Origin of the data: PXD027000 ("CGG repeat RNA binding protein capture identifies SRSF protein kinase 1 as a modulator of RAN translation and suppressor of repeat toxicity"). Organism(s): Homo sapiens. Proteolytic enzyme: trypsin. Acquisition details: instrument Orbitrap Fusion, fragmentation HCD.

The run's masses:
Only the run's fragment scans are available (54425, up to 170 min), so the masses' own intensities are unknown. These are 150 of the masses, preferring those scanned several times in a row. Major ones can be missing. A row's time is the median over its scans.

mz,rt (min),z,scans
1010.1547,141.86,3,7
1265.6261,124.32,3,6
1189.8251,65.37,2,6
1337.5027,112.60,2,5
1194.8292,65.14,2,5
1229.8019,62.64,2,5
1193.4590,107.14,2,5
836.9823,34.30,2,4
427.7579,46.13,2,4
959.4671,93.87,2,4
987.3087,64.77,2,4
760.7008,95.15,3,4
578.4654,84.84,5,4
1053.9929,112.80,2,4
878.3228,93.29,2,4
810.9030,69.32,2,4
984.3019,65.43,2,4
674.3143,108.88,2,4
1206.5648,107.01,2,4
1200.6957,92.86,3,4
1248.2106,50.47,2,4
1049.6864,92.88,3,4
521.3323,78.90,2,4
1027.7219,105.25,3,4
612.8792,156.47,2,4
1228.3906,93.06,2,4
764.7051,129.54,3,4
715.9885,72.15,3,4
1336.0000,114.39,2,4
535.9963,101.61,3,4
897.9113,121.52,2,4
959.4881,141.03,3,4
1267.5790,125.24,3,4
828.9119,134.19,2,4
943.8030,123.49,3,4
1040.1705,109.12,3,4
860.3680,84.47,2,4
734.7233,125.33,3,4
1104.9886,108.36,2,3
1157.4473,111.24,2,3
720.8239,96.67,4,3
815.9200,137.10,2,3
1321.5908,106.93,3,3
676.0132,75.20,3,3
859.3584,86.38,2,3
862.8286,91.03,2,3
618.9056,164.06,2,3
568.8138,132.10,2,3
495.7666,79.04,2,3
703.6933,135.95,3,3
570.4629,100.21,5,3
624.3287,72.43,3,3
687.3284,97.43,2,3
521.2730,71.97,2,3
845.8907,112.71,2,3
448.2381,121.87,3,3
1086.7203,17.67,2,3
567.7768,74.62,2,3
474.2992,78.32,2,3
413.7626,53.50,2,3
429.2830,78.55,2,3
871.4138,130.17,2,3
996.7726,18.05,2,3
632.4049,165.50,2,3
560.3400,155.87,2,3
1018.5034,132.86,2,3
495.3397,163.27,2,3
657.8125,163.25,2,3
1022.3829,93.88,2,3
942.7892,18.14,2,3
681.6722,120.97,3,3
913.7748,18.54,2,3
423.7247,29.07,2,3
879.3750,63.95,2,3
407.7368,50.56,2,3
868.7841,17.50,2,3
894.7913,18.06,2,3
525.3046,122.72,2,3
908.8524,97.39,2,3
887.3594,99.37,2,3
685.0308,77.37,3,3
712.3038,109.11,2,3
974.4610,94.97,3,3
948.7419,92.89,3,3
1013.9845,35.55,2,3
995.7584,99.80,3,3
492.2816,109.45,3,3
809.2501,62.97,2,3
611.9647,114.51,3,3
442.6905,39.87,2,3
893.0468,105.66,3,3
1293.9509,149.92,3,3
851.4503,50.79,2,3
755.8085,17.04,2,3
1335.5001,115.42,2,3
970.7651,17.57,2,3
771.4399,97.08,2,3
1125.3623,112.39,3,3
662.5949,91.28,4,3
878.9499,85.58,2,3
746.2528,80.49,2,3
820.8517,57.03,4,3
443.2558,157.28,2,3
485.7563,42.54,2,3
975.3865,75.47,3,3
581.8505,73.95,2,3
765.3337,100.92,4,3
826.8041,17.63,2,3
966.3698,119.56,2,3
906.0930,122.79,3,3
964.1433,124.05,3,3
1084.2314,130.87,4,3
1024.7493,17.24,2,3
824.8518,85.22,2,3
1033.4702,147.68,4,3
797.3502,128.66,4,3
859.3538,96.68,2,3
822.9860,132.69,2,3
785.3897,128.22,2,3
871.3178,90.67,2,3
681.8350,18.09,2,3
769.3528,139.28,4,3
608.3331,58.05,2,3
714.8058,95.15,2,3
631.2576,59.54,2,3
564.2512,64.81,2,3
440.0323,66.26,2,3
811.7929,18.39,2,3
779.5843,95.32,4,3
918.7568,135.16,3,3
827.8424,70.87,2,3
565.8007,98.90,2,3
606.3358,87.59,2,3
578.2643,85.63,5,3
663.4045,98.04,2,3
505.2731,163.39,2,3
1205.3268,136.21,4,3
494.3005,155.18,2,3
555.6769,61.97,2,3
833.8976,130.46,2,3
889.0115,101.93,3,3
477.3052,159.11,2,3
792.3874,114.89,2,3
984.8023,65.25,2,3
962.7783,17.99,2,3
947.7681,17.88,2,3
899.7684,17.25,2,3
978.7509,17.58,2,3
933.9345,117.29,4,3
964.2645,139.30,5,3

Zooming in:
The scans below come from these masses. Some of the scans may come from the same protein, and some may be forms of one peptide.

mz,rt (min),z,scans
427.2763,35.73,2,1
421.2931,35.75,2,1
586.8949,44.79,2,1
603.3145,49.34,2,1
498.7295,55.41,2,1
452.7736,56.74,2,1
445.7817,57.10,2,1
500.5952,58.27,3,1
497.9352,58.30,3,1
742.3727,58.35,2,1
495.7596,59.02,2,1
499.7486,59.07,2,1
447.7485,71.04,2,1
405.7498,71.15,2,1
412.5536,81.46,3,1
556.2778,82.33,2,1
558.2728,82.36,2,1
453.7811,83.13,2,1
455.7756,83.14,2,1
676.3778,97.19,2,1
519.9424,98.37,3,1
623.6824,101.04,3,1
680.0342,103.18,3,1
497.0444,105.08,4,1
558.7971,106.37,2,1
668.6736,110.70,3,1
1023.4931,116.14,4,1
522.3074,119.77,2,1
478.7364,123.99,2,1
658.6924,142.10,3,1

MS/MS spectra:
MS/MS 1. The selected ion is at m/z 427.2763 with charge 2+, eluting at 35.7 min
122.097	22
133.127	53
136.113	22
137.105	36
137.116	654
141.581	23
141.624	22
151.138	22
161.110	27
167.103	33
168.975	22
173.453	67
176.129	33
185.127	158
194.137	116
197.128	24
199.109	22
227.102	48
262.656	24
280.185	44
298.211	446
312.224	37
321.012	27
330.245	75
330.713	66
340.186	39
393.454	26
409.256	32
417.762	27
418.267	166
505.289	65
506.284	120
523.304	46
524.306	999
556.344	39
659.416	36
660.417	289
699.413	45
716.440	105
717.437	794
Sequence: K[+8.0142]GK[+8.0142]PELR[+10.0083] [confident]
What each peak is: 185.127: y1 +R[+10.0083], 298.211: y2 +L, 524.306: y4 +PE, 262.656: y4^2, 660.417: y5 +K[+8.0142], 330.713: y5^2, 717.437: y6 +G, 194.137: b2 +K[+8.0142]G, 330.245: b3 +K[+8.0142], 556.344: b5 +PE, 176.129: b2-H2O, 418.267: p-H2O^2, 199.109: int. PE-CO, 227.102: int. PE, 340.186: int. PEL

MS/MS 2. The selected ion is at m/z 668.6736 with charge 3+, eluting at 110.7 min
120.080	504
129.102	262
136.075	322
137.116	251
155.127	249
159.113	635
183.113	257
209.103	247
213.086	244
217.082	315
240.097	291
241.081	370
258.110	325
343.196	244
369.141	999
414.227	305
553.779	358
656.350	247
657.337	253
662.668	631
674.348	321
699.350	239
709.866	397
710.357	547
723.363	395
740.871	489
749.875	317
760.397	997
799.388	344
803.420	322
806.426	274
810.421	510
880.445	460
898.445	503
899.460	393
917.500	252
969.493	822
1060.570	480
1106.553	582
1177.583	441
Sequence: QEQVTAAVAHAVEQQMQK[+8.0142] [confident]
What each peak is: 155.127: y1 +K[+8.0142], 414.227: y3 +MQ, 799.388: y6 +EQQ, 898.445: y7 +V, 969.493: y8 +A, 1177.583: y10 +AH, 674.348: y12^2 +AV, 709.866: y13^2 +A, 760.397: y14^2 +T, 258.110: b2 +QE, 1106.553: b11, 553.779: b11^2, 137.116: y1-H2O, 240.097: b2-H2O, 241.081: b2-NH3, 369.141: b3-NH3, 710.357: b7-H2O, 880.445: b9-H2O, 723.363: b14-NH3^2, 662.668: p-H2O^3, 209.103: int. AH, 343.196: int. VTAA

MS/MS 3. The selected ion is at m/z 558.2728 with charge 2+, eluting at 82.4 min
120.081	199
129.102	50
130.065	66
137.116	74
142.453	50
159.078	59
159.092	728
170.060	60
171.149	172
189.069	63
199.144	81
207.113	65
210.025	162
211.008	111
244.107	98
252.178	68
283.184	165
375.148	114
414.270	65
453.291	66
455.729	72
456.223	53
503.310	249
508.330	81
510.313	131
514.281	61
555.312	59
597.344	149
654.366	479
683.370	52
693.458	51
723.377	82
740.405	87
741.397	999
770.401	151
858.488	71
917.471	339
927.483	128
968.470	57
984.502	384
Sequence: MGWSGSGGLGAK[+8.0142] [confident]
What each peak is: 283.184: y3 +GAK[+8.0142], 453.291: y5 +GL, 510.313: y6 +G, 597.344: y7 +S, 654.366: y8 +G, 741.397: y9 +S, 927.483: y10 +W, 984.502: y11 +G, 189.069: b2 +MG, 375.148: b3 +W, 137.116: y1-H2O, 455.729: y10-NH3^2, 244.107: int. GW, 159.092: imm(W)

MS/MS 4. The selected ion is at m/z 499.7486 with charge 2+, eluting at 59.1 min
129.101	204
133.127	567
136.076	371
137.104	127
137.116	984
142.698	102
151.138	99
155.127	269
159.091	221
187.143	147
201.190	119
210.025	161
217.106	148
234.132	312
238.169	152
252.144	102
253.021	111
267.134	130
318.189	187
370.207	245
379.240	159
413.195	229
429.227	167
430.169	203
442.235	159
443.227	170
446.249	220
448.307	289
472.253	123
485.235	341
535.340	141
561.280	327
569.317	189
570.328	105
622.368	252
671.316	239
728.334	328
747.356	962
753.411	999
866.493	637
Sequence: DK[+8.0142]WDQYK[+8.0142] [confident]
What each peak is: 155.127: y1 +K[+8.0142], 318.189: y2 +Y, 446.249: y3 +Q, 561.280: y4 +D, 747.356: y5 +W, 442.235: y6^2 +K[+8.0142], 252.144: b2 +DK[+8.0142], 137.116: y1-H2O, 429.227: y3-NH3, 234.132: b2-H2O, 430.169: int. WDQ, 136.076: imm(Y), 159.091: imm(W)

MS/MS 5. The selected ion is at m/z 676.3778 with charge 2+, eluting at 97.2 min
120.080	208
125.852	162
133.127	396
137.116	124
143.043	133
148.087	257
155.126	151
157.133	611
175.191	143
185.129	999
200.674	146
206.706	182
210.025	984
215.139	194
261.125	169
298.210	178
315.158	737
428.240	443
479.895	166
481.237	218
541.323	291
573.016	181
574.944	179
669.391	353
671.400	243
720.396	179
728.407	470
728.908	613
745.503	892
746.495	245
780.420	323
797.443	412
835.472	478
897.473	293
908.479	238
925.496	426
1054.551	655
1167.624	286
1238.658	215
Sequence: LALEQQQLIC[+57.0215]K[+8.0142] [confident]
What each peak is: 155.126: y1 +K[+8.0142], 315.158: y2 +C[+57.0215], 428.240: y3 +I, 541.323: y4 +L, 669.391: y5 +Q, 797.443: y6 +Q, 925.496: y7 +Q, 1054.551: y8 +E, 1167.624: y9 +L, 1238.658: y10 +A, 185.129: b2 +LA, 298.210: b3 +L, 137.116: y1-H2O, 780.420: y6-NH3, 908.479: y7-NH3, 157.133: a2

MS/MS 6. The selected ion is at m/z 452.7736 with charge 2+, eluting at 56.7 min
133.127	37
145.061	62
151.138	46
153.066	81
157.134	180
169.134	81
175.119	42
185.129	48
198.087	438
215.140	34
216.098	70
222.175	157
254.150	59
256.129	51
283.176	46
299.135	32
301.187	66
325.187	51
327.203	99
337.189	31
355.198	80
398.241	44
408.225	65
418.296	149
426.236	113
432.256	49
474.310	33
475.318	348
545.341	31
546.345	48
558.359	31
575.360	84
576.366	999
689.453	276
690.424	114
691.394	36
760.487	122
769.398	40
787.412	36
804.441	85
Sequence: GSAITGPVAK[+4.0251] [confident]
What each peak is: 151.138: y1 +K[+4.0251], 222.175: y2 +A, 418.296: y4 +PV, 475.318: y5 +G, 576.366: y6 +T, 689.453: y7 +I, 760.487: y8 +A, 145.061: b2 +GS, 216.098: b3 +A, 133.127: y1-H2O, 558.359: y6-H2O, 198.087: b3-H2O, 157.134: int. AI-CO, 185.129: int. AI, 215.140: int. IT, 254.150: int. GPV, 256.129: int. TGP, 325.187: int. GPVA, 355.198: int. TGPV

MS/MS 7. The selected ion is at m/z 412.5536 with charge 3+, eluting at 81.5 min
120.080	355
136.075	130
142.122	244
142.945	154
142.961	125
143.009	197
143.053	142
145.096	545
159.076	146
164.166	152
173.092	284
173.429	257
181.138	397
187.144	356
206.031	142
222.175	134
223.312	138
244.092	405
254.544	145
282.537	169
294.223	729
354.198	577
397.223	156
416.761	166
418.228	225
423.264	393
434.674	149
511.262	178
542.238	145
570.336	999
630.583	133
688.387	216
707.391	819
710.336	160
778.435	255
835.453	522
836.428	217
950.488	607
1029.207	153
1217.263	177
Sequence: ITADGAHFELR[+6.0201] [confident]
What each peak is: 181.138: y1 +R[+6.0201], 294.223: y2 +L, 423.264: y3 +E, 570.336: y4 +F, 707.391: y5 +H, 354.198: y5^2, 778.435: y6 +A, 835.453: y7 +G, 418.228: y7^2, 950.488: y8 +D, 511.262: y9^2 +A, 187.144: a2, 145.096: int. TA-CO, 173.092: int. TA, 244.092: int. ADG, 120.080: imm(F)

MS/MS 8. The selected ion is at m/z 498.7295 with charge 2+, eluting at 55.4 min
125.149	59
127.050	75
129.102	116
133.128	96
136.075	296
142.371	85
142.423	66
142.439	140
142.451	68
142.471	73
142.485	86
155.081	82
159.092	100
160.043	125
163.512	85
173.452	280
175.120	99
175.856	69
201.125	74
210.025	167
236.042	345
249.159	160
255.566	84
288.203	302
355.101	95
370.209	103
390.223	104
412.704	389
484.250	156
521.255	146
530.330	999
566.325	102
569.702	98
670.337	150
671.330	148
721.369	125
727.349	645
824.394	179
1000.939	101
Sequence: GDPGWNGQR[+10.0083] [confident]
What each peak is: 370.209: y3 +GQR[+10.0083], 484.250: y4 +N, 670.337: y5 +W, 727.349: y6 +G, 824.394: y7 +P, 412.704: y7^2, 159.092: imm(W)

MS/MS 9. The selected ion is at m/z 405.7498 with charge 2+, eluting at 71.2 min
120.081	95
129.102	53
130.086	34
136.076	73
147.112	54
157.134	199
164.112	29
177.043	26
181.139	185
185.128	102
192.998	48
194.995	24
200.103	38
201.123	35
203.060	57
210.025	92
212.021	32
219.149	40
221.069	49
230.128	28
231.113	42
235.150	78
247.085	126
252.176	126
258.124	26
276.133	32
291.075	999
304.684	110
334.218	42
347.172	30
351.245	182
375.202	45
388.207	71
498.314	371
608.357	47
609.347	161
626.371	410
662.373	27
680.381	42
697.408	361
Sequence: LAQFVAR[+6.0201] [confident]
What each peak is: 181.139: y1 +R[+6.0201], 252.176: y2 +A, 351.245: y3 +V, 498.314: y4 +F, 626.371: y5 +Q, 697.408: y6 +A, 185.128: b2 +LA, 164.112: y1-NH3, 235.150: y2-NH3, 334.218: y3-NH3, 609.347: y5-NH3, 680.381: y6-NH3, 157.134: a2, 200.103: int. AQ, 276.133: int. QF, 347.172: int. AQF, 375.202: int. QFV, 120.081: imm(F)

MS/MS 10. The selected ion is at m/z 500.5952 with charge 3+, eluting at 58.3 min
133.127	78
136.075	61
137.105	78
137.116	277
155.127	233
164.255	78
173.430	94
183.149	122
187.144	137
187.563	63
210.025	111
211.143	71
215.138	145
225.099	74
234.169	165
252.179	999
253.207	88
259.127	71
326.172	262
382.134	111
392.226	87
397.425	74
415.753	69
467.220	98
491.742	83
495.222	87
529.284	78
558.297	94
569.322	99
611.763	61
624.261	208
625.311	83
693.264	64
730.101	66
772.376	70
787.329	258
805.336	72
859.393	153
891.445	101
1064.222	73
Sequence: LEDHEYK[+8.0142]PLDPK[+8.0142] [leaning]
What each peak is: 155.127: y1 +K[+8.0142], 252.179: y2 +P, 495.222: b4, 624.261: b5 +E, 787.329: b6 +Y, 137.116: y1-H2O, 234.169: y2-H2O, 215.138: a2, 326.172: int. PLD, 382.134: int. EDH, 136.075: imm(Y)

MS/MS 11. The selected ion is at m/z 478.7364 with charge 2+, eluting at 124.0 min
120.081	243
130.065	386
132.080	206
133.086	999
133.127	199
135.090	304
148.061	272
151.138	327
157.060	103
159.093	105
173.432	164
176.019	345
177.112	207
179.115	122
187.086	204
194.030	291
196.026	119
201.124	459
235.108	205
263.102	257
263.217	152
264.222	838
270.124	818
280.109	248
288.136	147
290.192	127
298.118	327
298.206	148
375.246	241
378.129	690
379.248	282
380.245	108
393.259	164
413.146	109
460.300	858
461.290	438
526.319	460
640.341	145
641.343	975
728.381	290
Sequence: EWDFDLK[+4.0251] [confident]
What each peak is: 151.138: y1 +K[+4.0251], 264.222: y2 +L, 379.248: y3 +D, 526.319: y4 +F, 641.343: y5 +D, 133.127: y1-H2O, 298.118: b2-H2O, 413.146: b3-H2O, 288.136: a2, 378.129: int. DFD, 120.081: imm(F), 159.093: imm(W)

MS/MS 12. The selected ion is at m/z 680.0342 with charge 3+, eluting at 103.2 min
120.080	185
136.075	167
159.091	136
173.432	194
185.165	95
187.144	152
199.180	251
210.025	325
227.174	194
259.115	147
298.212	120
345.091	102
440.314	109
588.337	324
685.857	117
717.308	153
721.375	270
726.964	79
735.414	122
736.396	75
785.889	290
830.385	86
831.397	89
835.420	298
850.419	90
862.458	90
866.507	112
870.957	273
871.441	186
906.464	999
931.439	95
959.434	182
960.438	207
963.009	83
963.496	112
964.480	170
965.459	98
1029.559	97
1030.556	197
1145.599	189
Sequence: LLAAVEAFYSPPSHDR[+6.0201]PR[+6.0201] [fairly confident]
What each peak is: 440.314: y3 +R[+6.0201]PR[+6.0201], 685.857: y11^2, 721.375: y12^2 +A, 785.889: y13^2 +E, 835.420: y14^2 +V, 870.957: y15^2 +A, 906.464: y16^2 +A, 963.009: y17^2 +L, 227.174: b2 +LL, 298.212: b3 +A, 199.180: a2, 120.080: imm(F), 136.075: imm(Y)

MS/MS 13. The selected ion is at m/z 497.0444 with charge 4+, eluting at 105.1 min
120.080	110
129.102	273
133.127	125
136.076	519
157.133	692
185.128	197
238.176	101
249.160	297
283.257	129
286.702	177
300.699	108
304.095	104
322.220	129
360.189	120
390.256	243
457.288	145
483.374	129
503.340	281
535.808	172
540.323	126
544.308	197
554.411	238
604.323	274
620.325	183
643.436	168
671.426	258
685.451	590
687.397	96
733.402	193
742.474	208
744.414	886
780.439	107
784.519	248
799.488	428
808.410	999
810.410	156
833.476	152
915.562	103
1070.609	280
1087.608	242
Sequence: LNR[+6.0201]LPAAGVGDMVMATVK[+4.0251]K[+4.0251] [confident]
What each peak is: 283.257: y2 +K[+4.0251]K[+4.0251], 483.374: y4 +TV, 554.411: y5 +A, 685.451: y6 +M, 784.519: y7 +V, 915.562: y8 +M, 1087.608: y10 +GD, 544.308: y10^2, 390.256: b3 +LNR[+6.0201], 503.340: b4 +L, 300.699: b5^2 +P, 671.426: b6 +A, 742.474: b7 +A, 799.488: b8 +G, 1070.609: b11 +VGD, 535.808: b11^2, 133.127: y1-H2O, 733.402: y15-NH3^2, 643.436: a6, 304.095: int. GDM

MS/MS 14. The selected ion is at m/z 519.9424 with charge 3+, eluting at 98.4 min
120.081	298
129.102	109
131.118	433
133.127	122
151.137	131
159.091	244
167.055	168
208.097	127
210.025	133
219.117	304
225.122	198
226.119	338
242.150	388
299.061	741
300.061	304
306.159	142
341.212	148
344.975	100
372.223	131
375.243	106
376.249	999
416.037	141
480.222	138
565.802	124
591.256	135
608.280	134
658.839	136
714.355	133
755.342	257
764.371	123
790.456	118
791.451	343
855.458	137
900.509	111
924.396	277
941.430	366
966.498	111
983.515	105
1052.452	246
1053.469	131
Sequence: LQWFQNHLDPQK[+4.0251] [confident]
What each peak is: 151.137: y1 +K[+4.0251], 376.249: y3 +PQ, 855.458: y7, 983.515: y8 +Q, 565.802: y9^2 +F, 658.839: y10^2 +W, 242.150: b2 +LQ, 133.127: y1-H2O, 966.498: y8-NH3, 714.355: y11-NH3^2, 225.122: b2-NH3, 480.222: int. NHLD, 120.081: imm(F), 159.091: imm(W)

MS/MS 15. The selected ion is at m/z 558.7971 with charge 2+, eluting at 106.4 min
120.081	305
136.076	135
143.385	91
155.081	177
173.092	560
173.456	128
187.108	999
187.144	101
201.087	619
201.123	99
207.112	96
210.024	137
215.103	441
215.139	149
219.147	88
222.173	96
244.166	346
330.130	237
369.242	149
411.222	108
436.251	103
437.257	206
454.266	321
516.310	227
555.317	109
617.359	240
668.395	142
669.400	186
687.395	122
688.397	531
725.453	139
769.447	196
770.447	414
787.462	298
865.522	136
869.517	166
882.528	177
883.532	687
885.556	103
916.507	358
Sequence: AEEVATFFAK[+4.0251] [confident]
What each peak is: 222.173: y2 +AK[+4.0251], 369.242: y3 +F, 516.310: y4 +F, 617.359: y5 +T, 688.397: y6 +A, 787.462: y7 +V, 916.507: y8 +E, 201.087: b2 +AE, 330.130: b3 +E, 769.447: y7-H2O, 173.092: a2, 120.081: imm(F)

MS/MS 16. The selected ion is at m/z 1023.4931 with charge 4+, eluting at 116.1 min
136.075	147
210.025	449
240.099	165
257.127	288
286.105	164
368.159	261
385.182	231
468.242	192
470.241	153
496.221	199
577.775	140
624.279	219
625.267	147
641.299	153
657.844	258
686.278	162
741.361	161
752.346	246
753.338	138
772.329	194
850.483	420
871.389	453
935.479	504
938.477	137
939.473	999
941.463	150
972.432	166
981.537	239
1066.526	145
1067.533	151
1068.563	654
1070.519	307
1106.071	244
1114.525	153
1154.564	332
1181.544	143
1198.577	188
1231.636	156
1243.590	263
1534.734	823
Sequence: TQHEEFVTSLAQQQQQQQQQQQQLQMPQMEAEVK[+8.0142] [fairly confident]
What each peak is: 939.473: y8, 470.241: y8^2, 1070.519: y9 +M, 1198.577: y10 +Q, 496.221: b4, 625.267: b5 +E, 772.329: b6 +F, 871.389: b7 +V, 972.432: b8 +T, 1243.590: b11 +SLA, 1181.544: y10-NH3, 240.099: b4-NH3^2, 1154.564: b10-H2O, 577.775: b10-H2O^2, 741.361: b13-H2O^2, 385.182: int. QQQ

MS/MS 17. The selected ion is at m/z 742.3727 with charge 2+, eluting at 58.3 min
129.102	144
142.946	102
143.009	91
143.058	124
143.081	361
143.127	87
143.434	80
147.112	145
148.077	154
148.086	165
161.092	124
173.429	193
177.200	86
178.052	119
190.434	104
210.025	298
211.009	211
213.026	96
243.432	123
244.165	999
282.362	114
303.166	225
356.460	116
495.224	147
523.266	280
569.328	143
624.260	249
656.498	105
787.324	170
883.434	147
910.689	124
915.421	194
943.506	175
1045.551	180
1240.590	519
Sequence: LEDHEYKPLDPK [confident]
What each peak is: 147.112: y1 +K, 244.165: y2 +P, 569.328: y5 +PLD, 495.224: b4, 624.260: b5 +E, 787.324: b6 +Y, 915.421: b7 +K, 1240.590: b10 +PLD, 129.102: y1-H2O

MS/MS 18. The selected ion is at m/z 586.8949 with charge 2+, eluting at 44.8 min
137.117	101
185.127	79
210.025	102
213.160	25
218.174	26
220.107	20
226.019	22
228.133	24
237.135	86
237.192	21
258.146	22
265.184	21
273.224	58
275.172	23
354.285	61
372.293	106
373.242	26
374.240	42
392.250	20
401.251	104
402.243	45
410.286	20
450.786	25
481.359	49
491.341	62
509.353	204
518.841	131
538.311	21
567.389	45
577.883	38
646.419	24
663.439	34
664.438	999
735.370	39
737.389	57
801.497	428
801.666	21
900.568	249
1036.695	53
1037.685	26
Sequence: K[+8.0142]K[+8.0142]VHPAVVIR[+10.0083] [confident]
What each peak is: 185.127: y1 +R[+10.0083], 567.389: y5, 664.438: y6 +P, 801.497: y7 +H, 401.251: y7^2, 900.568: y8 +V, 450.786: y8^2, 518.841: y9^2 +K[+8.0142], 273.224: b2 +K[+8.0142]K[+8.0142], 372.293: b3 +V, 509.353: b4 +H, 354.285: b3-H2O, 491.341: b4-H2O, 481.359: a4, 577.883: p-H2O^2, 213.160: int. VI, 237.135: int. VH, 373.242: int. K[+8.0142]VH

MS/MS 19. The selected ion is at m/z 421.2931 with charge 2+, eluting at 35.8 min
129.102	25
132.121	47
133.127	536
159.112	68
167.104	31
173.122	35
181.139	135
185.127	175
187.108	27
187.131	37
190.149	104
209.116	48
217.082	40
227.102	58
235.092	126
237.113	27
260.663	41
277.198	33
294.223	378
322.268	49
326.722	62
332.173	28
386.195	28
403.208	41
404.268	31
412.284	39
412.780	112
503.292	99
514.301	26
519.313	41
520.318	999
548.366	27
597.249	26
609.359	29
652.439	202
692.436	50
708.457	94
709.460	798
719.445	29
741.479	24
Sequence: K[+4.0251]GK[+4.0251]PELR[+6.0201] [confident]
What each peak is: 181.139: y1 +R[+6.0201], 294.223: y2 +L, 520.318: y4 +PE, 260.663: y4^2, 652.439: y5 +K[+4.0251], 326.722: y5^2, 709.460: y6 +G, 190.149: b2 +K[+4.0251]G, 322.268: b3 +K[+4.0251], 548.366: b5 +PE, 277.198: y2-NH3, 503.292: y4-NH3, 692.436: y6-NH3, 173.122: b2-NH3, 412.284: p-H2O^2, 412.780: p-NH3^2, 227.102: int. PE

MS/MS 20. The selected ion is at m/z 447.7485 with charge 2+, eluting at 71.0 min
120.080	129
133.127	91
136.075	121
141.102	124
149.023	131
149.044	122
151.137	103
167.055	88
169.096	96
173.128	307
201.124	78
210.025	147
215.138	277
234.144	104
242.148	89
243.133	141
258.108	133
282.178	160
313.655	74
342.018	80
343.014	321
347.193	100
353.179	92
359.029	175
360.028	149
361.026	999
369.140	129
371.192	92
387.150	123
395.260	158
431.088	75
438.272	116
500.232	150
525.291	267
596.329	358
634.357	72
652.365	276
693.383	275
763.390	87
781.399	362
Sequence: LEEQLMK[+4.0251] [confident]
What each peak is: 151.137: y1 +K[+4.0251], 282.178: y2 +M, 395.260: y3 +L, 652.365: y5 +EQ, 781.399: y6 +E, 243.133: b2 +LE, 500.232: b4 +EQ, 133.127: y1-H2O, 634.357: y5-H2O, 763.390: y6-H2O, 215.138: a2, 353.179: int. EQL-H2O, 369.140: int. EEQ-H2O, 371.192: int. EQL, 387.150: int. EEQ

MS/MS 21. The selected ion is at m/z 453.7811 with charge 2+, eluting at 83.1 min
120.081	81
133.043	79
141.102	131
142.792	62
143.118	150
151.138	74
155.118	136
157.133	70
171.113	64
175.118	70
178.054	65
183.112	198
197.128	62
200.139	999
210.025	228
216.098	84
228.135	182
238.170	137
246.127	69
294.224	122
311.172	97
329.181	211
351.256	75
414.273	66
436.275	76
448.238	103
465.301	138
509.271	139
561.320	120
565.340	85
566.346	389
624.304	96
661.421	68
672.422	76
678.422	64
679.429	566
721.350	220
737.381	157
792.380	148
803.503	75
Sequence: NIITNLSK[+4.0251] [confident]
What each peak is: 151.138: y1 +K[+4.0251], 238.170: y2 +S, 351.256: y3 +L, 465.301: y4 +N, 566.346: y5 +T, 679.429: y6 +I, 228.135: b2 +NI, 661.421: y6-H2O, 200.139: a2, 216.098: int. TN, 311.172: int. ITN-H2O, 329.181: int. ITN

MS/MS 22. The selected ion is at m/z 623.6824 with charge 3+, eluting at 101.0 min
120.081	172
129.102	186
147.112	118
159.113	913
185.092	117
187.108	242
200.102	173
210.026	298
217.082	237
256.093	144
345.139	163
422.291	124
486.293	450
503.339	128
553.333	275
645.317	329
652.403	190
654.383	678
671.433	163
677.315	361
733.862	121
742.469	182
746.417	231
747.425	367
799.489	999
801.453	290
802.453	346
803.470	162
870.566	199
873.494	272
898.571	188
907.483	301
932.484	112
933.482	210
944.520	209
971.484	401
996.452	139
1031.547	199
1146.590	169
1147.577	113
Against scan 13, this peptide measures about 116.12 Da lighter. Recurring here: scan 13's b4, b6, b7 and b8. Moved by the same mass: that scan's y10 to 971.484 (y9 here).
Sequence: LNR[+6.0201]LPAAGVGDM[+15.9949]VMATVK[+4.0251] [fairly confident]
What each peak is: 422.291: y4, 553.333: y5 +M, 652.403: y6 +V, 971.484: y9 +GDM[+15.9949], 503.339: b4, 671.433: b6 +PA, 742.469: b7 +A, 799.489: b8 +G, 907.483: y9-CH4SO, 200.102: int. AAG

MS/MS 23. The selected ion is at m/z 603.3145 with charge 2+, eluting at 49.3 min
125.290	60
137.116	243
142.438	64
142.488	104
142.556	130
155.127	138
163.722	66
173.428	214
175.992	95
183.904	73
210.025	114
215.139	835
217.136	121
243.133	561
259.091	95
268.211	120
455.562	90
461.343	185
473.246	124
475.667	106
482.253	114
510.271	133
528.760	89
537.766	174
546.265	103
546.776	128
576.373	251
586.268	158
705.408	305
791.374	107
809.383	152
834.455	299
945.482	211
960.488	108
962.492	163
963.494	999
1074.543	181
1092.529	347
Sequence: LEEEEDGK[+8.0142]LK[+8.0142] [confident]
What each peak is: 155.127: y1 +K[+8.0142], 268.211: y2 +L, 461.343: y4 +GK[+8.0142], 576.373: y5 +D, 705.408: y6 +E, 834.455: y7 +E, 963.494: y8 +E, 482.253: y8^2, 1092.529: y9 +E, 546.776: y9^2, 243.133: b2 +LE, 137.116: y1-H2O, 945.482: y8-H2O, 473.246: y8-H2O^2, 1074.543: y9-H2O, 537.766: y9-H2O^2, 215.139: a2, 259.091: int. EE

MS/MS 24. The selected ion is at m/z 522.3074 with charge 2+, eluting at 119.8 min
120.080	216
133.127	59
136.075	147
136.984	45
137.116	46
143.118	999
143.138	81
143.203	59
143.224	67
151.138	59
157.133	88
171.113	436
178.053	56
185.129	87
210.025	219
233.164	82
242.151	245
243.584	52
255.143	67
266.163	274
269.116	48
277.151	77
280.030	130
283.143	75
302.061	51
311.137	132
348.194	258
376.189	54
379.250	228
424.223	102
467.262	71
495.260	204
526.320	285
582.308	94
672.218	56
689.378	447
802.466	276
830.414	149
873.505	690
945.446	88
Sequence: AVALYFIDK[+4.0251] [confident]
What each peak is: 151.138: y1 +K[+4.0251], 266.163: y2 +D, 379.250: y3 +I, 526.320: y4 +F, 689.378: y5 +Y, 802.466: y6 +L, 873.505: y7 +A, 171.113: b2 +AV, 242.151: b3 +A, 133.127: y1-H2O, 143.118: a2, 157.133: int. AL-CO, 185.129: int. AL, 283.143: int. YF-CO, 311.137: int. YF, 348.194: int. ALY, 376.189: int. FID, 424.223: int. LYF, 495.260: int. ALYF, 120.080: imm(F), 136.075: imm(Y)

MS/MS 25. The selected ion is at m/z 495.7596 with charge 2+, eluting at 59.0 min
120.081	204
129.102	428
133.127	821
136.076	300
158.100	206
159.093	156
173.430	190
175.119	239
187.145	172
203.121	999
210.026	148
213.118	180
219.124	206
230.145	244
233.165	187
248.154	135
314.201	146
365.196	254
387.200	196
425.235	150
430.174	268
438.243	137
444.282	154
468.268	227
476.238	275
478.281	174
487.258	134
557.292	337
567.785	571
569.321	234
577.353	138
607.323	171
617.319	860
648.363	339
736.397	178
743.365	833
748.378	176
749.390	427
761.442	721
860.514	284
Sequence: DK[+4.0251]WDQYK[+4.0251] [confident]
What each peak is: 314.201: y2 +YK[+4.0251], 557.292: y4 +DQ, 743.365: y5 +W, 438.243: y6^2 +K[+4.0251], 248.154: b2 +DK[+4.0251], 133.127: y1-H2O, 425.235: y3-NH3, 230.145: b2-H2O, 136.076: imm(Y), 159.093: imm(W)

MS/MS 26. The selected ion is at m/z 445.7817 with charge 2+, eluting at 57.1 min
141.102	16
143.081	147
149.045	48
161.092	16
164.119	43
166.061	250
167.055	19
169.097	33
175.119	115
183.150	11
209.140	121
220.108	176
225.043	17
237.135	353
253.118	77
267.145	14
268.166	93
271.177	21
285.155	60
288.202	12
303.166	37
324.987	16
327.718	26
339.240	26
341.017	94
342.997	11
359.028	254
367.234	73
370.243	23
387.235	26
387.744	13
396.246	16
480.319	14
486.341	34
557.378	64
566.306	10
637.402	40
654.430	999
Sequence: VHPAVVIR [confident]
What each peak is: 175.119: y1 +R, 288.202: y2 +I, 486.341: y4 +VV, 557.378: y5 +A, 654.430: y6 +P, 327.718: y6^2, 396.246: y7^2 +H, 237.135: b2 +VH, 271.177: y2-NH3, 370.243: y3-NH3, 637.402: y6-NH3, 209.140: a2, 141.102: int. PA-CO, 169.097: int. PA, 268.166: int. PAV, 367.234: int. PAVV, 480.319: int. PAVVI

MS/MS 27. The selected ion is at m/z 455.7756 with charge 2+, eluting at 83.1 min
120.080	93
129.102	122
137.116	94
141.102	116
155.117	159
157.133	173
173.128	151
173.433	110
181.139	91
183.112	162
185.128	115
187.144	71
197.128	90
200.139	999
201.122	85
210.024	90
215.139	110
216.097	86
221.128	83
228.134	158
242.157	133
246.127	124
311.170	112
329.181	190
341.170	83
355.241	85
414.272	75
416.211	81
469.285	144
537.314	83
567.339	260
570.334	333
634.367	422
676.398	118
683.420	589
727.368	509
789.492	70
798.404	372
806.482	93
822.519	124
Against scan 21, this peptide measures about 3.99 Da heavier. The peaks in common include that scan's b2. Shifted by that mass: scan 21's y2 to 242.157, y3 to 355.241, y4 to 469.285, y5 to 570.334, y6 to 683.420.
Sequence: NIITNLSK[+8.0142] [confident]
What each peak is: 242.157: y2 +SK[+8.0142], 355.241: y3 +L, 469.285: y4 +N, 570.334: y5 +T, 683.420: y6 +I, 228.134: b2 +NI, 137.116: y1-H2O, 200.139: a2, 311.170: int. ITN-H2O, 329.181: int. ITN, 416.211: int. TNLS

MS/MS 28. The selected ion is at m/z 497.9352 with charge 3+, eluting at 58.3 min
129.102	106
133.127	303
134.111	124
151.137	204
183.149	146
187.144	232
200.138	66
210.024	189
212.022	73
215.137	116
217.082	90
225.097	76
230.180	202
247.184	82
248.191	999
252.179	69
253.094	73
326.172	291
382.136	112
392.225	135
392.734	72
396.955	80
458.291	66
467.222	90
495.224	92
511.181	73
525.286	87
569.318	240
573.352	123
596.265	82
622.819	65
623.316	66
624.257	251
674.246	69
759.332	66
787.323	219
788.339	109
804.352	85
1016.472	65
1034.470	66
Relative to scan 17, this peptide measures about 8.05 Da heavier. The peaks in common include that scan's b4, b5 and b6.
Sequence: LEDHEYK[+4.0251]PLDPK[+4.0251] [confident]
What each peak is: 151.137: y1 +K[+4.0251], 248.191: y2 +P, 573.352: y5 +PLD, 495.224: b4, 624.257: b5 +E, 787.323: b6 +Y, 622.819: b10^2, 133.127: y1-H2O, 134.111: y1-NH3, 230.180: y2-H2O, 458.291: y4-H2O, 215.137: a2, 467.222: a4, 596.265: a5, 759.332: a6, 326.172: int. PLD, 382.136: int. EDH, 623.316: b10^2 isotope

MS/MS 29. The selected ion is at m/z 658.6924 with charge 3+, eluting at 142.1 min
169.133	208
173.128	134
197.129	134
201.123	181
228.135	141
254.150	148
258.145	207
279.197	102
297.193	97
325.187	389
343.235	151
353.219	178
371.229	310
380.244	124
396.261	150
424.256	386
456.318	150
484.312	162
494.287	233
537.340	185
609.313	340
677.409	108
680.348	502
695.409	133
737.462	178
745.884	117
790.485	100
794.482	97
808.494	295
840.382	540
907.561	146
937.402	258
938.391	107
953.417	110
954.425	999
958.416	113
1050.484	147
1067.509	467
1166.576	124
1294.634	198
Sequence: ISLGLPVGAVINC[+57.0215]ADNTGAK[+4.0251] [confident]
What each peak is: 279.197: y3 +GAK[+4.0251], 380.244: y4 +T, 494.287: y5 +N, 609.313: y6 +D, 680.348: y7 +A, 840.382: y8 +C[+57.0215], 954.425: y9 +N, 1067.509: y10 +I, 1166.576: y11 +V, 1294.634: y13 +GA, 745.884: y15^2 +PV, 201.123: b2 +IS, 371.229: b4 +LG, 484.312: b5 +L, 737.462: b8 +PVG, 808.494: b9 +A, 907.561: b10 +V, 937.402: y9-NH3, 1050.484: y10-NH3, 353.219: b4-H2O, 790.485: b9-H2O, 173.128: a2, 343.235: a4, 456.318: a5, 169.133: int. PV-CO, 197.129: int. PV, 228.135: int. IN, 254.150: int. PVG, 258.145: int. SLG, 325.187: int. PVGA, 424.256: int. PVGAV, 537.340: int. PVGAVI

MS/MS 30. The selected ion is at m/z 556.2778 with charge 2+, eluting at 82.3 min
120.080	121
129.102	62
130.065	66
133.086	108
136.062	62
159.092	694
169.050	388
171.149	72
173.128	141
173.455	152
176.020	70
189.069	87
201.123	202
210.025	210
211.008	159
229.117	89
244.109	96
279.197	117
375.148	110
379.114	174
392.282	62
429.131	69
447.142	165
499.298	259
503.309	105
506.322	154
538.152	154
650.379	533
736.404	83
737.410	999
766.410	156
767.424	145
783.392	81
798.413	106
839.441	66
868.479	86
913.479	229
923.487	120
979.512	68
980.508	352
Relative to scan 3, the neutral mass is about 3.99 Da lighter. The peaks in common include that scan's b2 and b3. Shifted by that mass: that scan's y3 to 279.197, y6 to 506.322, y8 to 650.379, y9 to 737.410, y10 to 923.487.
Sequence: MGWSGSGGLGAK[+4.0251] [confident]
What each peak is: 279.197: y3 +GAK[+4.0251], 392.282: y4 +L, 506.322: y6 +GG, 650.379: y8 +GS, 737.410: y9 +S, 923.487: y10 +W, 980.508: y11 +G, 189.069: b2 +MG, 375.148: b3 +W, 244.109: int. GW, 159.092: imm(W)

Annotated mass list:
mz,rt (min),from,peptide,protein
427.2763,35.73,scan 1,K[+8.0142]GK[+8.0142]PELR[+10.0083],RPL23
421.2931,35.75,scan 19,K[+4.0251]GK[+4.0251]PELR[+6.0201],RPL23
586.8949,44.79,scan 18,K[+8.0142]K[+8.0142]VHPAVVIR[+10.0083],RPL23
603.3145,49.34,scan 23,LEEEEDGK[+8.0142]LK[+8.0142],TOP1
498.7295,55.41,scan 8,GDPGWNGQR[+10.0083],CHERP
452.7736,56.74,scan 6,GSAITGPVAK[+4.0251],RPL23
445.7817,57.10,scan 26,VHPAVVIR,RPL23
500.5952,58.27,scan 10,LEDHEYK[+8.0142]PLDPK[+8.0142] (uncertain),"CHERP, if the peptide is right"
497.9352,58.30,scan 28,LEDHEYK[+4.0251]PLDPK[+4.0251],CHERP
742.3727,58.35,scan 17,LEDHEYKPLDPK,CHERP
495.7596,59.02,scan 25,DK[+4.0251]WDQYK[+4.0251],CHERP
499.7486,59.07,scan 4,DK[+8.0142]WDQYK[+8.0142],CHERP
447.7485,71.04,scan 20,LEEQLMK[+4.0251],TOP1
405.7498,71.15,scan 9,LAQFVAR[+6.0201],CHERP
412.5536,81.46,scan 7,ITADGAHFELR[+6.0201],CHERP
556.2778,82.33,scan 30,MGWSGSGGLGAK[+4.0251],CHERP
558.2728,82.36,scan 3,MGWSGSGGLGAK[+8.0142],CHERP
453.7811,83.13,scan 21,NIITNLSK[+4.0251],TOP1
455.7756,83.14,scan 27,NIITNLSK[+8.0142],TOP1
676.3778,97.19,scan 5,LALEQQQLIC[+57.0215]K[+8.0142],CHERP
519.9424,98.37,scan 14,LQWFQNHLDPQK[+4.0251],TMA16
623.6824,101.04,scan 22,LNR[+6.0201]LPAAGVGDM[+15.9949]VMATVK[+4.0251],RPL23
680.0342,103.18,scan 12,LLAAVEAFYSPPSHDR[+6.0201]PR[+6.0201],CHERP
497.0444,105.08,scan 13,LNR[+6.0201]LPAAGVGDMVMATVK[+4.0251]K[+4.0251],RPL23
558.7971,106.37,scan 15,AEEVATFFAK[+4.0251],TOP1
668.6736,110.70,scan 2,QEQVTAAVAHAVEQQMQK[+8.0142],CHERP
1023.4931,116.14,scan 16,TQHEEFVTSLAQQQQQQQQQQQQLQMPQMEAEVK[+8.0142],CHERP
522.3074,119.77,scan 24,AVALYFIDK[+4.0251],TOP1 (or a close relative)
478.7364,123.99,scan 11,EWDFDLK[+4.0251],TMA16
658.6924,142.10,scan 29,ISLGLPVGAVINC[+57.0215]ADNTGAK[+4.0251],RPL23

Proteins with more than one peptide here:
- Scans 1, 6, 13, 18, 19, 22, 26 and 29: 7 peptides of Large ribosomal subunit protein uL14 (RPL23, P62829). These scans cover residues 16-35, 49-83 and 114-123 of its 140 residues.
- Scans 2, 3, 4, 5, 7, 8, 9, 12, 16, 17, 25, 28 and 30: 10 peptides of Calcium homeostasis endoplasmic reticulum protein (CHERP, Q8IWX8). These scans cover residues 19-25, 60-70, 128-145, 201-211, 319-352, 468-476, 661-672, 686-703, 852-863 and 878-884 of its 916 residues. Scan 10 may belong here too.
- Scans 11 and 14: 2 peptides of Translation machinery-associated protein 16 (TMA16, Q96EY4). These scans cover residues 55-66 and 145-151 of its 203 residues.
- Scans 15, 20, 21, 23, 24 and 27: 5 peptides of DNA topoisomerase 1 (TOP1, P11387). These scans cover residues 165-174, 253-262, 292-299, 476-484 and 694-700 of its 765 residues. 1 of the peptides could also come from a close relative.